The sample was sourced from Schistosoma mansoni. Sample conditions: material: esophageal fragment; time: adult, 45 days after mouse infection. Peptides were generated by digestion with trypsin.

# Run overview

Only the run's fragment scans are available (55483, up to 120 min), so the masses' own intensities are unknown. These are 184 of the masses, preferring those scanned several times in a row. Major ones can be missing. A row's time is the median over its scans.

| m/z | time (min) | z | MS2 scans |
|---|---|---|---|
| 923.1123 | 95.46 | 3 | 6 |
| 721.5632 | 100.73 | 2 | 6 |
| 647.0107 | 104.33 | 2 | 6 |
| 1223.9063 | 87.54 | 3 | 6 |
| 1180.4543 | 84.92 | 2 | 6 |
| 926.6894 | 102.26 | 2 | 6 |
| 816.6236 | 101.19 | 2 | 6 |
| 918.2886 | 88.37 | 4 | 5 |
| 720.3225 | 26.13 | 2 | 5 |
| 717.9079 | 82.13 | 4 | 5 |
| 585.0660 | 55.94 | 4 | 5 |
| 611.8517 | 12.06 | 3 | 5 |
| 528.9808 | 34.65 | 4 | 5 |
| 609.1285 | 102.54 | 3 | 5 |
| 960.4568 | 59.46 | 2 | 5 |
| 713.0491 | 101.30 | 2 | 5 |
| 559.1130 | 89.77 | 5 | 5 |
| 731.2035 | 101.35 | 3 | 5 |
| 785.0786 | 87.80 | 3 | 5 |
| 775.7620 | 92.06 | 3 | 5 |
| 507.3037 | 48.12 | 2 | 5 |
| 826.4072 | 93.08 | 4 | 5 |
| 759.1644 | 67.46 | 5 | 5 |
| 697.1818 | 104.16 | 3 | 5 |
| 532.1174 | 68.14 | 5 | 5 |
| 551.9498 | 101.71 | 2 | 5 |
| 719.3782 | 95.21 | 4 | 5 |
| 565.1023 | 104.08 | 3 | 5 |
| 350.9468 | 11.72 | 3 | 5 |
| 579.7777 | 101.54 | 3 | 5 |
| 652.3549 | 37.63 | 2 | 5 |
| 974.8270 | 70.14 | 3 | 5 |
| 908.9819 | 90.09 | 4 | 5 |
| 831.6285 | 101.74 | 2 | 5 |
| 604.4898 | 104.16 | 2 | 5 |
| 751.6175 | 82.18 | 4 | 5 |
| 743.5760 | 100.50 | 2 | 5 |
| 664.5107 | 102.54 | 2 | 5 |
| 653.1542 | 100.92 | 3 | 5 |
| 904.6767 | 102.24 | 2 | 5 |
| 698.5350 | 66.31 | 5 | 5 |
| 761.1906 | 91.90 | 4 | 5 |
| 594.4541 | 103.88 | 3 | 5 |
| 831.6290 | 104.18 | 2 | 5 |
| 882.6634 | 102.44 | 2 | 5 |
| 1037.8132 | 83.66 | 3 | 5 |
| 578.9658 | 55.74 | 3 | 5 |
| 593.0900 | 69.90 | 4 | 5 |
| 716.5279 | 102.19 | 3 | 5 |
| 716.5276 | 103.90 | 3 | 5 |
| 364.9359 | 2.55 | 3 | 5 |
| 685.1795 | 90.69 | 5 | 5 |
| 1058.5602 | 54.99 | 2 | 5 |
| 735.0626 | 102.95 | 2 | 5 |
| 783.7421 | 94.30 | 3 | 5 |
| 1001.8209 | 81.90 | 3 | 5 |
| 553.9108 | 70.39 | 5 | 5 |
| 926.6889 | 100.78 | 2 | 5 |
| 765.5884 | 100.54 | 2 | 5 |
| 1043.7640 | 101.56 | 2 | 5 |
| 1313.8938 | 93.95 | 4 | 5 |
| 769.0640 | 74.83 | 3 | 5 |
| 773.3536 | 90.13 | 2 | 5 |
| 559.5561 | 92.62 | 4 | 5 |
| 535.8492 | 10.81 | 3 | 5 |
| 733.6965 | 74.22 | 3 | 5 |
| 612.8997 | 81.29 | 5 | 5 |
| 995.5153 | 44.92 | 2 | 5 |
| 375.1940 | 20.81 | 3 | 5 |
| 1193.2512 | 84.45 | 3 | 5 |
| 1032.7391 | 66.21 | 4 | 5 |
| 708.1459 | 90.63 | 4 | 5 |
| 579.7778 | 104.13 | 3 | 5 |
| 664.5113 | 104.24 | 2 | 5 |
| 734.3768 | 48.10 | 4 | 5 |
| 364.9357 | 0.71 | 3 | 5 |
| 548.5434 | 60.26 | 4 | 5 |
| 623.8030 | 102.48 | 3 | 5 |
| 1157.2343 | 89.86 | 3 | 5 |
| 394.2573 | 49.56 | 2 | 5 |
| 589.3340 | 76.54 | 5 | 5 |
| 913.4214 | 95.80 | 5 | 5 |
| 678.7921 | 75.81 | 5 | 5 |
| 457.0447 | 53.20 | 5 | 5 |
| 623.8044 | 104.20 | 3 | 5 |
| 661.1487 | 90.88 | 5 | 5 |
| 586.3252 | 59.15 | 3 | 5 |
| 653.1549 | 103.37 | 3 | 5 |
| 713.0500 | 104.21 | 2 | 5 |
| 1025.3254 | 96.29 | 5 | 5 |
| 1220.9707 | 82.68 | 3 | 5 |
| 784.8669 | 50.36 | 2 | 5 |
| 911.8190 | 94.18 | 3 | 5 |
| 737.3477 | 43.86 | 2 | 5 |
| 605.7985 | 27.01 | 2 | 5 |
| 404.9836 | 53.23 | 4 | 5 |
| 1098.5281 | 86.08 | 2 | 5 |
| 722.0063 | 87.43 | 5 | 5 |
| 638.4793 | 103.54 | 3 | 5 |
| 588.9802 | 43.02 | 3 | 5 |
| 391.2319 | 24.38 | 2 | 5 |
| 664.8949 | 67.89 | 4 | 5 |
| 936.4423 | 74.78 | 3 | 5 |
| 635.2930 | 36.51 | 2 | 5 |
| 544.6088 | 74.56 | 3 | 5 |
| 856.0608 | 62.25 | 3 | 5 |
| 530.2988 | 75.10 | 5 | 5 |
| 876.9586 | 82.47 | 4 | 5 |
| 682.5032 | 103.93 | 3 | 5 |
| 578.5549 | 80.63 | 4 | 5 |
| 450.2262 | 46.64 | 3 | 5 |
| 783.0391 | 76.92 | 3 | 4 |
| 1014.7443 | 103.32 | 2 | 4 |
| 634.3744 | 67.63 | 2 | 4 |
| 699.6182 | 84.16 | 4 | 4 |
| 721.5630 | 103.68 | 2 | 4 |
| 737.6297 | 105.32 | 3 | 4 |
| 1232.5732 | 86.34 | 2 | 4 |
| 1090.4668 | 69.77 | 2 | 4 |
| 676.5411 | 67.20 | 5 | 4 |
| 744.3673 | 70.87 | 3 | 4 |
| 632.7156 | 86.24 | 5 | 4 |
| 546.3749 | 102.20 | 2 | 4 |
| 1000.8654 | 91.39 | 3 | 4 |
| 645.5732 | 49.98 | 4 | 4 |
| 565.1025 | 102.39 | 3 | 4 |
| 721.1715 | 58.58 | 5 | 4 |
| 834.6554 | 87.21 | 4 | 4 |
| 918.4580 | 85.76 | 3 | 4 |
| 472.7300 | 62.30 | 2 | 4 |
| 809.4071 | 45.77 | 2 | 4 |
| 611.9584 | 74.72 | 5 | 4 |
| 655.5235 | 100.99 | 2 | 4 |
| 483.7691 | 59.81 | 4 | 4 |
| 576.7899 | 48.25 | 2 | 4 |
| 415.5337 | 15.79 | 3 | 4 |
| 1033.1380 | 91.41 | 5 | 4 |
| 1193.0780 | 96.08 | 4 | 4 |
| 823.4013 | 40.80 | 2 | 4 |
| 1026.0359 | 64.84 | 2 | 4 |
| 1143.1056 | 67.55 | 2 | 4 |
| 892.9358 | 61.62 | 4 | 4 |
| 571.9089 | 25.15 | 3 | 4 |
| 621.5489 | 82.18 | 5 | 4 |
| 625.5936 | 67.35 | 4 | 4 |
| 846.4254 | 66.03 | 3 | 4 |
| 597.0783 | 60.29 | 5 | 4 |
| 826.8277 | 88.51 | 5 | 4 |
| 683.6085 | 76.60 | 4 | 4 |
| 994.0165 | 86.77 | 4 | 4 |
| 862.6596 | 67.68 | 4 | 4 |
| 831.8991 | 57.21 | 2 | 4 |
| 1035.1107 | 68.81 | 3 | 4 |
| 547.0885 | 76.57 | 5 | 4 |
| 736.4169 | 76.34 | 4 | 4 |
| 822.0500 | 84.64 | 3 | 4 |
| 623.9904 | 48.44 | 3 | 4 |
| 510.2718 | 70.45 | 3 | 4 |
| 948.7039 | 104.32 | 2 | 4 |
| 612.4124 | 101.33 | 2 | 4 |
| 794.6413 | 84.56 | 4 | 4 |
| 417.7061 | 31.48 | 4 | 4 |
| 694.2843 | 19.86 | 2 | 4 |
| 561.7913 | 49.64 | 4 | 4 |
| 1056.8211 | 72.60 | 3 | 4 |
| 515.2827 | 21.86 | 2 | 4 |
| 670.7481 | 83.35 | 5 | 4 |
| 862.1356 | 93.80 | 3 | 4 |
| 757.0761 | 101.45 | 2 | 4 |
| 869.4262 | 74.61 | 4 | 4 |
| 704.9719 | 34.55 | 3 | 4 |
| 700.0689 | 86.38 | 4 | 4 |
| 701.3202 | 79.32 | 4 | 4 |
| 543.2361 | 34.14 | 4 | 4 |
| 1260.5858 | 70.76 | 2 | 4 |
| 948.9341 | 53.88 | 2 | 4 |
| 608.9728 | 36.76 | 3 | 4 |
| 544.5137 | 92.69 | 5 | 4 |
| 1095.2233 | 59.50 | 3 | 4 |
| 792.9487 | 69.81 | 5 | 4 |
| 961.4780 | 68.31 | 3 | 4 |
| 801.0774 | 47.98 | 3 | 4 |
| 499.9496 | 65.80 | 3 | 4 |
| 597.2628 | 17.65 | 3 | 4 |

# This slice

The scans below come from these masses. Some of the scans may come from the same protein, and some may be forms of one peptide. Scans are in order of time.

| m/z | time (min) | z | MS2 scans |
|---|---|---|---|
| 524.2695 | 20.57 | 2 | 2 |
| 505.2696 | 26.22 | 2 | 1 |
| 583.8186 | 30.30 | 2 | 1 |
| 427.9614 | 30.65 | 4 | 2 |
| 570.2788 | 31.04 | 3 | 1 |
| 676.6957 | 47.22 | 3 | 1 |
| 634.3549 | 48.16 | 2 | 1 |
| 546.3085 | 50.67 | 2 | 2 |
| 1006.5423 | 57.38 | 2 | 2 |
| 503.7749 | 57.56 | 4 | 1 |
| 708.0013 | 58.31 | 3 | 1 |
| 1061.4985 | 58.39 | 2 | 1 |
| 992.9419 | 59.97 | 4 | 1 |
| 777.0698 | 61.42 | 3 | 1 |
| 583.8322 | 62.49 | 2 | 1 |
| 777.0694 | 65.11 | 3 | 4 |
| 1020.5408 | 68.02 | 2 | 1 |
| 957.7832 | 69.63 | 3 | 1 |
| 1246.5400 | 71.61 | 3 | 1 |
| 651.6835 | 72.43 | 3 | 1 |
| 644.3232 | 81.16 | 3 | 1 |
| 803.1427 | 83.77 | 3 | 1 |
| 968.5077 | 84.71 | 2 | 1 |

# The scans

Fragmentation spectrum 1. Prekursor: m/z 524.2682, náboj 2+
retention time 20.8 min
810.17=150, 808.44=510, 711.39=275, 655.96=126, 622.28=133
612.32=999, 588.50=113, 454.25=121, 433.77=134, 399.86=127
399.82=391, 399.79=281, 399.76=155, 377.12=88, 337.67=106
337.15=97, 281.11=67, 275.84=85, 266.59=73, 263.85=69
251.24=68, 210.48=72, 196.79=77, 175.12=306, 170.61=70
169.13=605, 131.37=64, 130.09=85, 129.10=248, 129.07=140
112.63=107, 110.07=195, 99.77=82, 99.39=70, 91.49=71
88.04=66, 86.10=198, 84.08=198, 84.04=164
Ions assigned: 175.12 y1, 454.25 y4, 612.32 y6, 711.39 y7, 808.44 y8, 337.15 b3, 84.04 a1, 110.07 immonium H
First choice: (-17.03)-QQPVSAAHAR
ID confidence: 99%

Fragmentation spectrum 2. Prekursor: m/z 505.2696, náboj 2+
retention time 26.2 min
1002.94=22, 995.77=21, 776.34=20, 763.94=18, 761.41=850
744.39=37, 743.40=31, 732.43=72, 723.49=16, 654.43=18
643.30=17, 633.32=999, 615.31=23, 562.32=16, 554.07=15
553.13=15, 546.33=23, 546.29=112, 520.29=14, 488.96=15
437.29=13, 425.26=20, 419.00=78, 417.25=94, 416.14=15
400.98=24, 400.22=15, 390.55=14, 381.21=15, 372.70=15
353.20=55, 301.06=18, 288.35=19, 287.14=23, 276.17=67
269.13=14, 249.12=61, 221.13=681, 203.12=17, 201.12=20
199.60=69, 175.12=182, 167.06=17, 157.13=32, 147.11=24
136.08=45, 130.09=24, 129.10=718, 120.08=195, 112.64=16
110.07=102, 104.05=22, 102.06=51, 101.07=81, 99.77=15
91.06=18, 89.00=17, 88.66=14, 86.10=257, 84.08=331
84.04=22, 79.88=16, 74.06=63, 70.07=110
Ions assigned: 175.12 y1, 417.25 y3, 546.29 y4, 633.32 y5, 761.41 y6, 381.21 y6++, 249.12 b2, 287.14 y2-NH3, 400.22 y3-NH3, 615.31 y5-H2O, 743.40 y6-H2O, 744.39 y6-NH3, 372.70 y6-NH3++, 74.06 a1, 221.13 a2, 276.17 int. FK, 84.04 immonium E-H2O, 84.08 immonium K-NH3, 86.10 immonium L/I, 102.06 immonium E, 120.08 immonium F
First choice: TFKSELER
ID confidence: 99%

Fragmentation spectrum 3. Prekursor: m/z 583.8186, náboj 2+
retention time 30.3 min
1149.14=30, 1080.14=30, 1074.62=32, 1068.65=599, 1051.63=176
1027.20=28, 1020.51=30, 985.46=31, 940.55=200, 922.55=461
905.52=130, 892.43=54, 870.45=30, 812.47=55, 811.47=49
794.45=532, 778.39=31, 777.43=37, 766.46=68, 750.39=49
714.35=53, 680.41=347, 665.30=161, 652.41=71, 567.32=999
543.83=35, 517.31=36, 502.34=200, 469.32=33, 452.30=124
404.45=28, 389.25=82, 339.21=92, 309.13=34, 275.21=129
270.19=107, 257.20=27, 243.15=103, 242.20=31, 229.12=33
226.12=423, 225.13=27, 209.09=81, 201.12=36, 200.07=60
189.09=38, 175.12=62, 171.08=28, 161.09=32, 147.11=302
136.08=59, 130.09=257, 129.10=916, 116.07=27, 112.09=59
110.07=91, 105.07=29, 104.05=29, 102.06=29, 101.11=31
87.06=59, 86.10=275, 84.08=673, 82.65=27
Ions assigned: no ion series assigned
First choice: none found

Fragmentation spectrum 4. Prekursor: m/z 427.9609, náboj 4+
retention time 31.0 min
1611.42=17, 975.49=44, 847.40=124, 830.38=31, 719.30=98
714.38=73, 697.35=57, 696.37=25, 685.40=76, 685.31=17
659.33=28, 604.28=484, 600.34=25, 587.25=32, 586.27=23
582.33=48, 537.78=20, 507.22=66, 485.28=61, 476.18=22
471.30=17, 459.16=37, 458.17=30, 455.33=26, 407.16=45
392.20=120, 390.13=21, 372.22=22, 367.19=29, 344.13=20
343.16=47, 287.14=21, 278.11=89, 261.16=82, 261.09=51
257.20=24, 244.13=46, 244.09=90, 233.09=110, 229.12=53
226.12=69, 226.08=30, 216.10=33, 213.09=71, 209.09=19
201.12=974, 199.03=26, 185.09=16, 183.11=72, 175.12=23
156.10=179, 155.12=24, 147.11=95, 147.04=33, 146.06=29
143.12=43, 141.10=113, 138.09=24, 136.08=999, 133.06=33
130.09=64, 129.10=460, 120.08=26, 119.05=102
Ions assigned: 147.11 y1, 261.16 y2, 392.20 y3, 507.22 y4, 604.28 y5, 719.30 y6, 847.40 y7, 975.49 y8, 537.78 y9++, 229.12 b2, 129.10 y1-H2O, 130.09 y1-NH3, 244.13 y2-NH3, 586.27 y5-H2O, 587.25 y5-NH3, 830.38 y7-NH3, 201.12 a2, 185.09 int. DP-CO, 213.09 int. DP, 216.10 int. NE-CO, 226.08 int. NE-H2O, 244.09 int. NE, 257.20 int. KK, 278.11 int. YN, 343.16 int. NEV, 344.13 int. PDM, 372.22 int. KKD, 407.16 int. YNE, 458.17 int. PDMN, 459.16 int. DPDM, 471.30 int. VKKD, 136.08 immonium Y
First choice: DIYNEVKKDPDMNK
ID confidence: 99%

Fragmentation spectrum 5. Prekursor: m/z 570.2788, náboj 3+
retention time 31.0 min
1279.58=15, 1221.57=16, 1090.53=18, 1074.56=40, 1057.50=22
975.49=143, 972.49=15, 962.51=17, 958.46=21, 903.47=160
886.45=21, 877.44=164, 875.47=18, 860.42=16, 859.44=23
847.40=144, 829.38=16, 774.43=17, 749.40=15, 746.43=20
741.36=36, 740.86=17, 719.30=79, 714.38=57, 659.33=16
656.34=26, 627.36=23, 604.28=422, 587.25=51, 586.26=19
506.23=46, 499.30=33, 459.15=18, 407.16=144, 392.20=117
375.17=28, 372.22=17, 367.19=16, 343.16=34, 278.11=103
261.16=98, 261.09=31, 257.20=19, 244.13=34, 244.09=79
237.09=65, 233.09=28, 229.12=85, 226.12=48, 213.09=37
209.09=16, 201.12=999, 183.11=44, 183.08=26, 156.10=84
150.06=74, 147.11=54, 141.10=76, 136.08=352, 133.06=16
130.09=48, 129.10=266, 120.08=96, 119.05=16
The same neutral mass as scan 4, at another charge and at about the same time. Recurring here: that scan's b2, y1, y2, y3, y5, y6, y7 and y8.
Ions assigned: 147.11 y1, 261.16 y2, 392.20 y3, 604.28 y5, 719.30 y6, 847.40 y7, 975.49 y8, 1074.56 y9, 740.86 y12++, 229.12 b2, 506.23 b4, 659.33 b11++, 129.10 y1-H2O, 130.09 y1-NH3, 244.13 y2-NH3, 375.17 y3-NH3, 586.26 y5-H2O, 587.25 y5-NH3, 829.38 y7-H2O, 958.46 y8-NH3, 201.12 a2, 213.09 int. DP, 244.09 int. NE, 257.20 int. KK, 278.11 int. YN, 343.16 int. NEV, 372.22 int. KKD, 407.16 int. YNE, 459.15 int. DPDM, 136.08 immonium Y
First choice: DIYNEVKKDPDMNK
ID confidence: 99%

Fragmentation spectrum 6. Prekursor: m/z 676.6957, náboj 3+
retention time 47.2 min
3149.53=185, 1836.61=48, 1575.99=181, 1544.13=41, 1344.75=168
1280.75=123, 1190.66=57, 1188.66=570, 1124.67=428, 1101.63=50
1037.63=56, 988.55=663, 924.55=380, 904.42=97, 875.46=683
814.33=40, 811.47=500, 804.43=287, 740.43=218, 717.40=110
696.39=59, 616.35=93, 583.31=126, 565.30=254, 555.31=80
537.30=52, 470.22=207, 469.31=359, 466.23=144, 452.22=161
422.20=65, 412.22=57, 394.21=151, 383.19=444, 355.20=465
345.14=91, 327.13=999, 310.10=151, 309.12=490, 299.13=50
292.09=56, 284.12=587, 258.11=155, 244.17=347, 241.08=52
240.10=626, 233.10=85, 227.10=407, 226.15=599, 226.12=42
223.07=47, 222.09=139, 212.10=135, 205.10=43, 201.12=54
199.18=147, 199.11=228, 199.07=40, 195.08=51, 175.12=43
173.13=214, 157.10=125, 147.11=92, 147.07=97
Ions assigned: 147.11 y1, 244.17 y2, 469.31 y4, 616.35 y5, 717.40 y6, 804.43 y7, 875.46 y8, 988.55 y9, 1101.63 y10, 1188.66 y11, 1344.75 y13, 258.11 b2, 345.14 b3, 226.15 y2-H2O, 740.43 y7-CH4SO, 394.21 y7-NH3++, 811.47 y8-CH4SO, 924.55 y9-CH4SO, 1037.63 y10-CH4SO, 1124.67 y11-CH4SO, 1280.75 y13-CH4SO, 240.10 b2-H2O, 241.08 b2-NH3, 327.13 b3-H2O, 284.12 int. PEG, 383.19 int. PEGV, 470.22 int. PEGVS, 583.31 int. PEGVSI
First choice: EQSLPEGVSIIASTM(+15.99)PKPK
ID confidence: 99%

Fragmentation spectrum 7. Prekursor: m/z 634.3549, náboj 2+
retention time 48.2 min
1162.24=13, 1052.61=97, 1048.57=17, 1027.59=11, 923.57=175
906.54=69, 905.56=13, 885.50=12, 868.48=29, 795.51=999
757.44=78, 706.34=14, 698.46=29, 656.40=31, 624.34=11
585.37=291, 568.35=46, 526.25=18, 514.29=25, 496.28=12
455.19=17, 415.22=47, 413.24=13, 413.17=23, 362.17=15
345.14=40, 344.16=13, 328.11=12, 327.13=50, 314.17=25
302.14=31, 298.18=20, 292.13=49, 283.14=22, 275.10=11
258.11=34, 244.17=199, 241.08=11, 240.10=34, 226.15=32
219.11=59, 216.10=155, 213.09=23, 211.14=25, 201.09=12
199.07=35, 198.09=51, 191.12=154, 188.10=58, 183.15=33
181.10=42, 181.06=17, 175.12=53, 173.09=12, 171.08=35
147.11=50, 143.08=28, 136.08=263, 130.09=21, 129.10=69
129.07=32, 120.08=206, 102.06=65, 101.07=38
Ions assigned: 175.12 y1, 585.37 y5, 698.46 y6, 795.51 y7, 923.57 y8, 1052.61 y9, 216.10 b2, 345.14 b3, 568.35 y5-NH3, 905.56 y8-H2O, 906.54 y8-NH3, 198.09 b2-H2O, 199.07 b2-NH3, 327.13 b3-H2O, 328.11 b3-NH3, 455.19 b4-H2O, 188.10 a2, 183.15 int. PI-CO, 211.14 int. PI, 240.10 int. EQ-H2O, 258.11 int. EQ, 298.18 int. IPS, 101.07 immonium Q, 102.06 immonium E
First choice: NTEQPIPSILR
ID confidence: 99%
Probable co-eluting peptide: AFYQTAELVPK, 2+, precursor 633.84. Ions: 147.11 y1, 219.11 b2, 244.17 y2, 656.40 y6, 757.44 y7, 885.50 y8, 1048.57 y9

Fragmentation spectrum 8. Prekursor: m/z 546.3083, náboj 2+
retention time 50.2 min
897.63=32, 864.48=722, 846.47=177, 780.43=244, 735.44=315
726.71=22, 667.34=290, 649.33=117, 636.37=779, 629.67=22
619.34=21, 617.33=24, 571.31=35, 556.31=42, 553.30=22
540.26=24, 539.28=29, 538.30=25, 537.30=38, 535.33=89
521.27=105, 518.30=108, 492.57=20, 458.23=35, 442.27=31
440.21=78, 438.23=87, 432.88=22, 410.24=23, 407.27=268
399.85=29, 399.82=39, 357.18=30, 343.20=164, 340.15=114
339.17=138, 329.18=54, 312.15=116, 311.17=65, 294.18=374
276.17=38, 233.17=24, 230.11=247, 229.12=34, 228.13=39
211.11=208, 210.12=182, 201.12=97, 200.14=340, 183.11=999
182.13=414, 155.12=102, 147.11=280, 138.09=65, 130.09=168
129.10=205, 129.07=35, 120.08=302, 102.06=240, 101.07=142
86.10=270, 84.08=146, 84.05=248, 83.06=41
Ions assigned: 147.11 y1, 294.18 y2, 407.27 y3, 535.33 y4, 636.37 y5, 735.44 y6, 864.48 y7, 228.13 b2, 357.18 b3, 129.10 y1-H2O, 130.09 y1-NH3, 276.17 y2-H2O, 518.30 y4-NH3, 619.34 y5-NH3, 846.47 y7-H2O, 210.12 b2-H2O, 211.11 b2-NH3, 339.17 b3-H2O, 340.15 b3-NH3, 438.23 b4-H2O, 539.28 b5-H2O, 540.26 b5-NH3, 667.34 b6-H2O, 780.43 b7-H2O, 101.07 a1, 200.14 a2, 329.18 a3, 537.30 parent-H2O++, 183.11 int. VT-H2O, 201.12 int. VT, 229.12 int. VE, 230.11 int. TQ, 343.20 int. TQL, 442.27 int. VTQL, 458.23 int. EVTQ, 84.05 immonium E-H2O, 84.08 immonium K-NH3, 86.10 immonium L/I, 102.06 immonium E, 120.08 immonium F
First choice: QVEVTQLFK
ID confidence: 99%

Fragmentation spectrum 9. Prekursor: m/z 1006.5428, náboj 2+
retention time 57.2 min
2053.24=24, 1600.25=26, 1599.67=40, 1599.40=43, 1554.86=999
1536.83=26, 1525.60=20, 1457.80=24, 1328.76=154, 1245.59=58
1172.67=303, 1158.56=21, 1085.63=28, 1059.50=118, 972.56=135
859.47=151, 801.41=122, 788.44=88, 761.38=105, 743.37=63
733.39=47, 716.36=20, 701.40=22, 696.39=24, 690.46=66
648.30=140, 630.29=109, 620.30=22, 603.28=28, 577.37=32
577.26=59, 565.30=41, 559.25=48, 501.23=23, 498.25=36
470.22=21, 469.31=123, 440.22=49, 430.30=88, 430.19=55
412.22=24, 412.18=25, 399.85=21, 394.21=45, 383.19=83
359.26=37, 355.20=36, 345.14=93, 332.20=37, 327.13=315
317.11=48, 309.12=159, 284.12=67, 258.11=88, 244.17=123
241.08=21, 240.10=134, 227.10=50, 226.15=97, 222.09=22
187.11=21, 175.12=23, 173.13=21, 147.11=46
Against scan 6, the neutral mass is about 15.99 Da lighter. The peaks in common include that scan's b2, b3, y1, y2 and y4. Moved by the same mass: that scan's y6 to 701.40, y7 to 788.44, y8 to 859.47, y9 to 972.56, y10 to 1085.63.
Ions assigned: 147.11 y1, 244.17 y2, 469.31 y4, 701.40 y6, 788.44 y7, 859.47 y8, 972.56 y9, 1085.63 y10, 1172.67 y11, 1328.76 y13, 1457.80 y14, 1554.86 y15, 258.11 b2, 345.14 b3, 226.15 y2-H2O, 1536.83 y15-H2O, 240.10 b2-H2O, 241.08 b2-NH3, 327.13 b3-H2O, 440.22 b4-H2O, 187.11 int. VS, 227.10 int. PE, 284.12 int. PEG, 383.19 int. PEGV, 470.22 int. PEGVS
First choice: EQSLPEGVSIIASTMPKPK
ID confidence: 99%

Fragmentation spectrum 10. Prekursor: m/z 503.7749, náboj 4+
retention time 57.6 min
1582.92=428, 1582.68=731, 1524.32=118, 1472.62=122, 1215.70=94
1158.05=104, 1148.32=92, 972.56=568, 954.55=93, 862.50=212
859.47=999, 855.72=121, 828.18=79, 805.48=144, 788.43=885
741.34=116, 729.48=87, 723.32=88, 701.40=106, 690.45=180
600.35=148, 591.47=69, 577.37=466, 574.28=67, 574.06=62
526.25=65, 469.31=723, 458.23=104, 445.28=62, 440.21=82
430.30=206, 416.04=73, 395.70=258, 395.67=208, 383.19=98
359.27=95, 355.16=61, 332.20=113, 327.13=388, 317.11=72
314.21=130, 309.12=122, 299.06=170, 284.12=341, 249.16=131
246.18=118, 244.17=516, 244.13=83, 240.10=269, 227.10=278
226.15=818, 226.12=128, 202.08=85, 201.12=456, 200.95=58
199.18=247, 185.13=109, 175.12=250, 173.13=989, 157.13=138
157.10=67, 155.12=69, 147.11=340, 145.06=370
The same neutral mass as scan 9, in a different charge state and at about the same time. Shared peaks include scan 9's y1, y2, y4, y6, y7, y8 and y9.
Ions assigned: 147.11 y1, 244.17 y2, 469.31 y4, 600.35 y5, 701.40 y6, 788.43 y7, 859.47 y8, 972.56 y9, 458.23 b4, 741.34 b7, 226.15 y2-H2O, 954.55 y9-H2O, 240.10 b2-H2O, 327.13 b3-H2O, 440.21 b4-H2O, 723.32 b7-H2O, 226.12 int. GVS-H2O, 244.13 int. GVS, 284.12 int. PEG, 314.21 int. SII, 383.19 int. PEGV
First choice: EQSLPEGVSIIASTMPKPK
ID confidence: 99%
Probable co-eluting peptide: SGGDLFALVK, 2+, precursor 503.78. Ions: 202.08 b3, 246.18 y2, 317.11 b4, 359.27 y3, 430.30 y4, 577.37 y5, 690.45 y6, 805.48 y7, 862.50 y8

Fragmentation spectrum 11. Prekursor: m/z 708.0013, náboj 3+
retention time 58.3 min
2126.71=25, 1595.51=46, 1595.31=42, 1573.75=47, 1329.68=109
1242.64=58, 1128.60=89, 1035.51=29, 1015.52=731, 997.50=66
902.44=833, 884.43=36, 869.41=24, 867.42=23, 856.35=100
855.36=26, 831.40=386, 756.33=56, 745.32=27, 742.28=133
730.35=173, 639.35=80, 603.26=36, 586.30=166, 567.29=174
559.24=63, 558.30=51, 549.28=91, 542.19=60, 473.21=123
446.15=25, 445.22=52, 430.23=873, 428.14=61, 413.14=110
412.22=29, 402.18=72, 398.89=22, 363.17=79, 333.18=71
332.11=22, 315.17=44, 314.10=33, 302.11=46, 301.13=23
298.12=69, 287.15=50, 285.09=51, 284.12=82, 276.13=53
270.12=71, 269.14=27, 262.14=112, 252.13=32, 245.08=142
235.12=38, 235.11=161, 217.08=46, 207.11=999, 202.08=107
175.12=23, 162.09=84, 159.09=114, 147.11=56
Ions assigned: 147.11 y1, 262.14 y2, 333.18 y3, 430.23 y4, 567.29 y5, 730.35 y6, 831.40 y7, 902.44 y8, 1015.52 y9, 1128.60 y10, 1242.64 y11, 1329.68 y12, 1573.75 y14, 235.11 b2, 363.17 b3, 315.17 y3-H2O, 412.22 y4-H2O, 549.28 y5-H2O, 884.43 y8-H2O, 997.50 y9-H2O, 207.11 a2, 202.08 int. SN, 217.08 int. ES, 235.12 int. HP, 245.08 int. DE, 276.13 int. FQ, 284.12 int. PAD, 301.13 int. YH, 302.11 int. WD, 314.10 int. DES-H2O, 332.11 int. DES, 402.18 int. TYH, 446.15 int. DESN, 473.21 int. ATYH, 159.09 immonium W
First choice: SFQWDESNILATYHPADK
ID confidence: 99%

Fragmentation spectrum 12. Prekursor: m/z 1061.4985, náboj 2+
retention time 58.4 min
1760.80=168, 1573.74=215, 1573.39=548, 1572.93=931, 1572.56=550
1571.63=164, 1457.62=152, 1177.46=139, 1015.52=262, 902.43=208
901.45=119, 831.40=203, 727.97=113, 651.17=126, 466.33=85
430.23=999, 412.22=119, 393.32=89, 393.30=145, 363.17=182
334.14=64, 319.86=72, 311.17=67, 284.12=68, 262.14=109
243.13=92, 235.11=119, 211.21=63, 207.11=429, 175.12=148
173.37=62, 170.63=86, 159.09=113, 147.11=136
The same neutral mass as scan 11, in a different charge state and at about the same time. The peaks in common include scan 11's b2, b3, y1, y2, y4, y7, y9 and y14.
Ions assigned: 147.11 y1, 262.14 y2, 430.23 y4, 831.40 y7, 1015.52 y9, 1573.74 y14, 235.11 b2, 363.17 b3, 412.22 y4-H2O, 207.11 a2, 284.12 int. PAD, 159.09 immonium W
First choice: SFQWDESNILATYHPADK
ID confidence: 99%

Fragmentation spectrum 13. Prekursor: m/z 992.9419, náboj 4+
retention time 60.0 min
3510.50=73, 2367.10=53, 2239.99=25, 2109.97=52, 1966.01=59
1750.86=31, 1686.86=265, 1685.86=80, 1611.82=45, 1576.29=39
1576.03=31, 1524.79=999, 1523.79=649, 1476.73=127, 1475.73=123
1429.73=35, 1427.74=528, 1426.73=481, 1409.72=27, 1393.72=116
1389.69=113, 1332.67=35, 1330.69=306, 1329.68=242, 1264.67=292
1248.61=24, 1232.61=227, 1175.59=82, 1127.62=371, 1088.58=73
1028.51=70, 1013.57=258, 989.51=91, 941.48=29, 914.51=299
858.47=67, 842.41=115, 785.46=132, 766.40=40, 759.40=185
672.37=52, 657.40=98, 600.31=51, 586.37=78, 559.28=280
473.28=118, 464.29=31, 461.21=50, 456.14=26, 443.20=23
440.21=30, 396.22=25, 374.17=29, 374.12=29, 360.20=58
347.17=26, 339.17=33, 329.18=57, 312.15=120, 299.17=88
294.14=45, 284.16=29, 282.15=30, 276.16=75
Ions assigned: 360.20 y3, 473.28 y4, 586.37 y5, 657.40 y6, 785.46 y7, 914.51 y8, 1013.57 y9, 1127.62 y10, 1264.67 y11, 1393.72 y12, 1750.86 y15, 2109.97 y18, 2367.10 y20, 312.15 b3-H2O, 440.21 b4-H2O, 299.17 int. INA, 329.18 int. SLQ, 374.12 int. DEE
First choice: ESLQNDDEEGENIEKEDEDEEVEHNVEQAIINAR
ID confidence: 90%
Probable co-eluting peptide: IEMSPPPGSVMVSLPGETR, 2+, precursor 992.50. Ions: 374.17 b3, 461.21 b4, 559.28 y5, 672.37 y6, 759.40 y7, 858.47 y8, 989.51 y9, 1088.58 y10, 1329.68 y13, 1426.73 y14, 1523.79 y15

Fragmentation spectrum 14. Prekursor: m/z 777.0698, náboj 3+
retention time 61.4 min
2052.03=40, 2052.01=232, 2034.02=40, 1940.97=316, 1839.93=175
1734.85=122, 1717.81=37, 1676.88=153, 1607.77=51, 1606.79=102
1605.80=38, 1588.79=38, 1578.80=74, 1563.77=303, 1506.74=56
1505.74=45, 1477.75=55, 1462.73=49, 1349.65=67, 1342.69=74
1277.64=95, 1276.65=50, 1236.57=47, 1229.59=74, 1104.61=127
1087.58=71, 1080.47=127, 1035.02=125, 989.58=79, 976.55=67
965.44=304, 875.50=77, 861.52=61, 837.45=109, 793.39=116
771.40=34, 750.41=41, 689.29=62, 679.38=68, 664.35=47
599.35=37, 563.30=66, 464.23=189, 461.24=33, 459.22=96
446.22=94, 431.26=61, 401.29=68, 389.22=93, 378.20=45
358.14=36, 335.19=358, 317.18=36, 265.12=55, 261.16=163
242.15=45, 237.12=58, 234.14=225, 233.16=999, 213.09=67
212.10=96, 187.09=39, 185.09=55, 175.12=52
Ions assigned: 234.14 y2, 335.19 y3, 464.23 y4, 563.30 y5, 664.35 y6, 793.39 y7, 965.44 y9, 1080.47 y10, 1236.57 y11, 1349.65 y12, 1462.73 y13, 1563.77 y14, 1676.88 y15, 1839.93 y16, 1940.97 y17, 1035.02 y18++, 261.16 b2, 389.22 b3, 317.18 y3-H2O, 446.22 y4-H2O, 2052.01 y18-NH3, 233.16 a2, 771.40 parent-NH3+++, 237.12 int. TY-CO, 242.15 int. IQ, 265.12 int. TY, 378.20 int. TYL
First choice: FIQTYLTLLRDGDETVETSK
ID confidence: 99%

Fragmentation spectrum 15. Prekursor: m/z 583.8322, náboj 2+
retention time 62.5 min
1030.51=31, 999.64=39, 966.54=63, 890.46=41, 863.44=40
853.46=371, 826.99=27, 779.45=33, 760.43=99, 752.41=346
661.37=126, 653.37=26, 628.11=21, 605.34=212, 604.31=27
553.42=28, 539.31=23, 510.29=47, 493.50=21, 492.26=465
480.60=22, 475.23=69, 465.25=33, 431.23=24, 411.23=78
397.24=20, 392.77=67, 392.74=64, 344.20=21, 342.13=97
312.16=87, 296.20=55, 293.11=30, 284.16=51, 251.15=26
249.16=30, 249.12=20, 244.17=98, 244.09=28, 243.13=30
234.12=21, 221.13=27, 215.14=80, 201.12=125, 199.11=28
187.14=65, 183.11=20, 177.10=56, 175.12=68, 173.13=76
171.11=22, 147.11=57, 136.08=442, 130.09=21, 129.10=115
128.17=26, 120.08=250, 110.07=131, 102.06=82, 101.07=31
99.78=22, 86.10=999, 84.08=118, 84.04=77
Ions assigned: 175.12 y1, 492.26 y4, 605.34 y5, 752.41 y6, 853.46 y7, 966.54 y8, 201.12 b2, 475.23 y4-NH3, 183.11 b2-H2O, 296.20 b3-H2O, 397.24 b4-H2O, 173.13 a2, 187.14 int. LT-CO, 215.14 int. LT, 221.13 int. TF-CO, 249.12 int. TF, 431.23 int. IPYG, 86.10 immonium L/I, 120.08 immonium F, 136.08 immonium Y
First choice: LSLTFIPYGR
ID confidence: 99%

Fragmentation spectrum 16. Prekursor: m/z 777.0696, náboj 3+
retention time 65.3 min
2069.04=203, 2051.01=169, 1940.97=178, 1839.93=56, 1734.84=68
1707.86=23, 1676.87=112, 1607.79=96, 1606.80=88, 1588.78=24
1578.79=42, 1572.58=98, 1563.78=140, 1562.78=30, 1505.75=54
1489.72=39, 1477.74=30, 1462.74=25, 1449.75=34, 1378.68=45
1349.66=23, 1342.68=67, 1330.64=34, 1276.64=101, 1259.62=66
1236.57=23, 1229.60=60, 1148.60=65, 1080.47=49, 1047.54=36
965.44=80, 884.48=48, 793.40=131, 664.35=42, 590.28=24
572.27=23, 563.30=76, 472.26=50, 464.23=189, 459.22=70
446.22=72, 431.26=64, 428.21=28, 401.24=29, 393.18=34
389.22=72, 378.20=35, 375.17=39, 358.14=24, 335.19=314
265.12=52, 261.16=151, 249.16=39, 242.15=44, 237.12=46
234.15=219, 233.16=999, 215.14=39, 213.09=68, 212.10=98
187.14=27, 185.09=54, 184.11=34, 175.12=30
The same precursor as scan 14, but 4 min later. Shared peaks include scan 14's y10, y11, y12, y13, y14, y15, y16 and y17.
Ions assigned: 234.15 y2, 335.19 y3, 464.23 y4, 563.30 y5, 664.35 y6, 793.40 y7, 965.44 y9, 1080.47 y10, 1236.57 y11, 1349.66 y12, 1462.74 y13, 1563.78 y14, 1676.87 y15, 1839.93 y16, 1940.97 y17, 2069.04 y18, 261.16 b2, 389.22 b3, 446.22 y4-H2O, 472.26 b4-H2O, 233.16 a2, 187.14 int. LT-CO, 215.14 int. LT, 237.12 int. TY-CO, 242.15 int. IQ, 265.12 int. TY, 375.17 int. QTY-H2O, 378.20 int. TYL, 393.18 int. QTY
First choice: FIQTYLTLLRDGDETVETSK
ID confidence: 99%

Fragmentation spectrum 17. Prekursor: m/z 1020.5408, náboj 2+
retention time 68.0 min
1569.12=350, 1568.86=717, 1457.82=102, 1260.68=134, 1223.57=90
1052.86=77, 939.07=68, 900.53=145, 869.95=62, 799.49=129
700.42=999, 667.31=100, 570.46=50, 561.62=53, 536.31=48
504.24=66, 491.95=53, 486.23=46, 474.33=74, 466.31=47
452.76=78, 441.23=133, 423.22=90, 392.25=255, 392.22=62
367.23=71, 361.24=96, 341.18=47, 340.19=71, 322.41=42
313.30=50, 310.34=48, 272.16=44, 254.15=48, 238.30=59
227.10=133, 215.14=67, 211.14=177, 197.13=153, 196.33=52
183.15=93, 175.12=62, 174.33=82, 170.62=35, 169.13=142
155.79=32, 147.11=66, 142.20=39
Ions assigned: 147.11 y1, 361.24 y3, 474.33 y4, 700.42 y6, 799.49 y7, 900.53 y8, 1260.68 y11, 211.14 b2, 367.23 b4, 1223.57 b11-H2O, 183.15 a2, 254.15 int. PVG, 340.19 int. PEI, 341.18 int. PVGS, 441.23 int. PEIT, 504.24 int. PVGSY, 667.31 int. PVGSYY
First choice: IPVGSYYSC(+57.02)LTVPEITLK
ID confidence: 99%

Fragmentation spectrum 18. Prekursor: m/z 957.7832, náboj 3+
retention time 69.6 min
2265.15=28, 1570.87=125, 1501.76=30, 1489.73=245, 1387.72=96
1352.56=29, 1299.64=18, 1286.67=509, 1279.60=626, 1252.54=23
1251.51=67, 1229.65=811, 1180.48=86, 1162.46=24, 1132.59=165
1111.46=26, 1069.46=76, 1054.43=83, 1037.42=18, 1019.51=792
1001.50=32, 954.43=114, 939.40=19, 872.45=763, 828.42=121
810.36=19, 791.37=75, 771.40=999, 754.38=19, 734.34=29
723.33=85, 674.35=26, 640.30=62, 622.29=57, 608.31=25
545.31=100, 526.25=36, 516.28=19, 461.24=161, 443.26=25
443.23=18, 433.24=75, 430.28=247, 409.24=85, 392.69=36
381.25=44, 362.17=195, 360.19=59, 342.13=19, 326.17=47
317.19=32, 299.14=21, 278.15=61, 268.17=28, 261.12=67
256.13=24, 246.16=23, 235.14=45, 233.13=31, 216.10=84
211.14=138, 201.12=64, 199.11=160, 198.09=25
Ions assigned: 246.16 y2, 317.19 y3, 430.28 y4, 545.31 y5, 674.35 y6, 771.40 y7, 872.45 y8, 1019.51 y9, 1132.59 y10, 1229.65 y11, 1286.67 y12, 1387.72 y13, 1501.76 y14, 199.11 b2, 362.17 b3, 461.24 b4, 608.31 b5, 723.33 b6, 810.36 b7, 939.40 b8, 1054.43 b9, 1111.46 b10, 754.38 y7-NH3, 1001.50 y9-H2O, 828.42 y16-H2O++, 443.23 b4-H2O, 1180.48 b11-H2O, 1251.51 b12-H2O, 1352.56 b13-H2O, 433.24 a4, 198.09 int. TN-H2O, 211.14 int. PL, 216.10 int. TN, 233.13 int. PY-CO, 256.13 int. TGP, 261.12 int. PY, 268.17 int. GPL, 342.13 int. PED, 360.19 int. PYV, 526.25 int. PEDLA, 622.29 int. PYVFD
First choice: TPYVFDSEDGSATNTGPLFTPEDLAAR
ID confidence: 99%
Probable co-eluting peptide: DIPTPIPIDYGPEEGFR, 2+, precursor 958.48. Ions: 326.17 b3, 734.34 y6, 791.37 y7, 954.43 y8, 1069.46 y9, 1279.60 y11, 1489.73 y13

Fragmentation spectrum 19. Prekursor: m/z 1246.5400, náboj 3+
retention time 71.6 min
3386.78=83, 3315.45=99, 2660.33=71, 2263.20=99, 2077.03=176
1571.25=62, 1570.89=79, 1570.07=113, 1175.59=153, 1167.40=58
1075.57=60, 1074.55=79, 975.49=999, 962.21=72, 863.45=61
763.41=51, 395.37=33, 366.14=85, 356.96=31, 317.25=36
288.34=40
Ions assigned: no ion series assigned
First choice: unassigned

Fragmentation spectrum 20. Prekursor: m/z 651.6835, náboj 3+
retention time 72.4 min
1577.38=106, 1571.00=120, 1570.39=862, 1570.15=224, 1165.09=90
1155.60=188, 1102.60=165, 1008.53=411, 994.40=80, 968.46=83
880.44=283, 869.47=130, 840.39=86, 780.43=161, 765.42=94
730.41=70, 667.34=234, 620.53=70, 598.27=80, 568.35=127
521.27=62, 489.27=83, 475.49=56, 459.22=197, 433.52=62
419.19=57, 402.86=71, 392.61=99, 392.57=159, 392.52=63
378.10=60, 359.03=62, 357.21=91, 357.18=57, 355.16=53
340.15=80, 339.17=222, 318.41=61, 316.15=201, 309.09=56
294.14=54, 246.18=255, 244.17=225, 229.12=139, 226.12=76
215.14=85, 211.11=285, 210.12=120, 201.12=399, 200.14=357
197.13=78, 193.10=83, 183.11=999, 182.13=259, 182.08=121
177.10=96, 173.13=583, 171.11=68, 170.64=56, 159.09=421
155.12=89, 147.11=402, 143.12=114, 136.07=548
Relative to scan 8, this peptide measures about 861.43 Da heavier. The peaks in common include scan 8's b3 and y1. Moved by the same mass: that scan's y2 to 1155.60 (y9 here).
Ions assigned: 147.11 y1, 246.18 y2, 489.27 y4, 765.42 y6, 880.44 y7, 1008.53 y8, 1155.60 y9, 357.18 b3, 357.21 y3-H2O, 210.12 b2-H2O, 211.11 b2-NH3, 339.17 b3-H2O, 340.15 b3-NH3, 667.34 b6-H2O, 780.43 b7-H2O, 200.14 a2, 136.07 immonium Y
First choice: QVEVTQLFKDIYNEVK
ID confidence: 99%

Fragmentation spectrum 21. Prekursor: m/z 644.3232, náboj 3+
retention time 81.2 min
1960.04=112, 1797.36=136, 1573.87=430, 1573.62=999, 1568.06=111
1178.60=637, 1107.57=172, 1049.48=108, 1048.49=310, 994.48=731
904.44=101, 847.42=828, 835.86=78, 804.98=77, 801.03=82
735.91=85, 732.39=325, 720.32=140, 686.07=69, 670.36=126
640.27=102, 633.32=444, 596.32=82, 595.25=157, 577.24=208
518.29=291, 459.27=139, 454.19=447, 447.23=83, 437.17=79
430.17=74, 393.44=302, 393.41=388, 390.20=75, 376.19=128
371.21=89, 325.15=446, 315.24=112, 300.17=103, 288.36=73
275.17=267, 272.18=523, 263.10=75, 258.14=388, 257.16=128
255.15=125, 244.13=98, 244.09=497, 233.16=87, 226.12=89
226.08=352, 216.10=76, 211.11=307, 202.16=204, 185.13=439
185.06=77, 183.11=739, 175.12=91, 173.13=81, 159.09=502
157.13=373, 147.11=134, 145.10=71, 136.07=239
Ions assigned: 147.11 y1, 275.17 y2, 390.20 y3, 518.29 y4, 633.32 y5, 732.39 y6, 847.42 y7, 994.48 y8, 1107.57 y9, 1178.60 y10, 211.11 b2, 325.15 b3, 454.19 b4, 640.27 b5, 257.16 y2-H2O, 258.14 y2-NH3, 437.17 b4-NH3, 183.11 a2, 157.13 int. IA-CO, 185.13 int. IA, 216.10 int. NE-CO, 226.08 int. NE-H2O, 244.09 int. NE, 244.13 int. DK, 263.10 int. FD, 272.18 int. WI-CO, 300.17 int. WI, 371.21 int. WIA, 376.19 int. LFD, 430.17 int. NEW, 447.23 int. ALFD, 159.09 immonium W
First choice: (-17.03)-QVNEWIALFDVDKDQK
ID confidence: 99%

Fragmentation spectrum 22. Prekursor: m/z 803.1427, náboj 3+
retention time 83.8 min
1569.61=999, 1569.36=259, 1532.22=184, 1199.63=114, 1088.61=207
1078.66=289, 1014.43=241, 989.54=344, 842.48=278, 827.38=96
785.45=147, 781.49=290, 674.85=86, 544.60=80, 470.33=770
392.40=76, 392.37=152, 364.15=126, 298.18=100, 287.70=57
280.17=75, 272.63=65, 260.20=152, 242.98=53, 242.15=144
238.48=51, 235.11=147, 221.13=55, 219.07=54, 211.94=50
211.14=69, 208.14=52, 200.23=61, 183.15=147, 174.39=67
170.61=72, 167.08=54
Ions assigned: 260.20 y2, 470.33 y4, 785.45 y6, 842.48 y7, 989.54 y8, 1088.61 y9, 781.49 b7, 1078.66 b10, 183.15 int. LP-CO, 211.14 int. LP, 242.15 int. QI, 280.17 int. LPS-H2O, 298.18 int. LPS
First choice: KQAQIVLPSLIQVFGWEPILK
ID confidence: 90%

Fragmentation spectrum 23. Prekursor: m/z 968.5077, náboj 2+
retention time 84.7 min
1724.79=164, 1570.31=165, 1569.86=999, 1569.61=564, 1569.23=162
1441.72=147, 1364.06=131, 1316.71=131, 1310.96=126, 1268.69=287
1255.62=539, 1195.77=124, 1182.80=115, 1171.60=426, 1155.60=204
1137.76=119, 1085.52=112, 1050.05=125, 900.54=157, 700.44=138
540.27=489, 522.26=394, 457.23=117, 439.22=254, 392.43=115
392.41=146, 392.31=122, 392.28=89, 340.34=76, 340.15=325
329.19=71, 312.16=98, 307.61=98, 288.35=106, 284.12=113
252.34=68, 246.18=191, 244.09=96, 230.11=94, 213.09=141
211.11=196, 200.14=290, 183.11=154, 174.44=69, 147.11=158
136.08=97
Relative to scan 20, this peptide measures about 17.03 Da lighter. Shared peaks include scan 20's y1, y2 and y9. Moved by the same mass: scan 20's b3 to 340.15.
Ions assigned: 147.11 y1, 246.18 y2, 1155.60 y9, 1268.69 y10, 211.11 b2, 340.15 b3, 439.22 b4, 540.27 b5, 1171.60 b10, 522.26 b5-H2O, 183.11 a2, 312.16 a3, 136.08 immonium Y
First choice: (-17.03)-QVEVTQLFKDIYNEVK
ID confidence: 99%

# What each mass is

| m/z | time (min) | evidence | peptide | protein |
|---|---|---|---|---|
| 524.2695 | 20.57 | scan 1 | (-17.03)-QQPVSAAHAR | Putative microtubule associated protein xmap215 (A0A3Q0KG40) |
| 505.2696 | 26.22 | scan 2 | TFKSELER | SM21.7 |
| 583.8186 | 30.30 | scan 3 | unlabelled | - |
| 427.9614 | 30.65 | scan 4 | DIYNEVKKDPDMNK | SM21.7 |
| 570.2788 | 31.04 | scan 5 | DIYNEVKKDPDMNK | SM21.7 |
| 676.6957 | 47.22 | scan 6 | EQSLPEGVSIIASTM(+15.99)PKPK | SM21.7 |
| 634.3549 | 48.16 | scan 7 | NTEQPIPSILR | Protein phosphatase inhibitor 2 (G4VPT3) |
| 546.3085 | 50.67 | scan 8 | QVEVTQLFK | SM21.7 |
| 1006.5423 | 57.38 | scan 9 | EQSLPEGVSIIASTMPKPK | SM21.7 |
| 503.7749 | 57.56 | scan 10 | EQSLPEGVSIIASTMPKPK | SM21.7 |
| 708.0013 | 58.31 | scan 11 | SFQWDESNILATYHPADK | Protein phosphatase inhibitor 2 (G4VPT3) |
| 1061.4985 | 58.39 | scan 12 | SFQWDESNILATYHPADK | Protein phosphatase inhibitor 2 (G4VPT3) |
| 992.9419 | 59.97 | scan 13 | ESLQNDDEEGENIEKEDEDEEVEHNVEQAIINAR | Protein phosphatase inhibitor 2 (G4VPT3) |
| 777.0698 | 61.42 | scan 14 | FIQTYLTLLRDGDETVETSK | SM21.7 |
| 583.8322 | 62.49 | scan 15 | LSLTFIPYGR | Lysosome-associated membrane glycoprotein 1 (A0A5K4EUX3) |
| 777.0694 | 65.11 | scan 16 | FIQTYLTLLRDGDETVETSK | SM21.7 |
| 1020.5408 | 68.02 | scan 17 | IPVGSYYSC(+57.02)LTVPEITLK | Lysosome-associated membrane glycoprotein 1 (A0A5K4EUX3) |
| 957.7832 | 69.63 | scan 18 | TPYVFDSEDGSATNTGPLFTPEDLAAR | Protein phosphatase inhibitor 2 (G4VPT3) |
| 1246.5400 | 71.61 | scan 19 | unlabelled | - |
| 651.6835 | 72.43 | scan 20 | QVEVTQLFKDIYNEVK | SM21.7 |
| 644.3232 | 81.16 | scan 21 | (-17.03)-QVNEWIALFDVDKDQK | SM21.7 |
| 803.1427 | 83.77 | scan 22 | KQAQIVLPSLIQVFGWEPILK | Putative microtubule associated protein xmap215 (A0A3Q0KG40) |
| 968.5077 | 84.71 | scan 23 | (-17.03)-QVEVTQLFKDIYNEVK | SM21.7 |

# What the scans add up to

- Scans 1 and 22: 2 peptides of Putative microtubule associated protein xmap215 (A0A3Q0KG40). These scans cover residues 1056-1076 and 1493-1502 of its 2051 residues.
- Scans 2, 4, 5, 6, 8, 9, 10, 14, 16, 20, 21 and 23: 7 peptides of Antigen Sm21.7 (SM21.7, P32070). These scans cover residues 8-27, 41-56, 88-129 and 133-140 of its 184 residues.
- Scans 7, 11, 12, 13 and 18: 4 peptides of Protein phosphatase inhibitor 2 (G4VPT3). These scans cover residues 26-43, 55-81, 129-162 and 173-183 of its 192 residues.
- Scans 15 and 17: 2 peptides of Lysosome-associated membrane glycoprotein 1 (A0A5K4EUX3). These scans cover residues 239-248 and 316-333 of its 412 residues.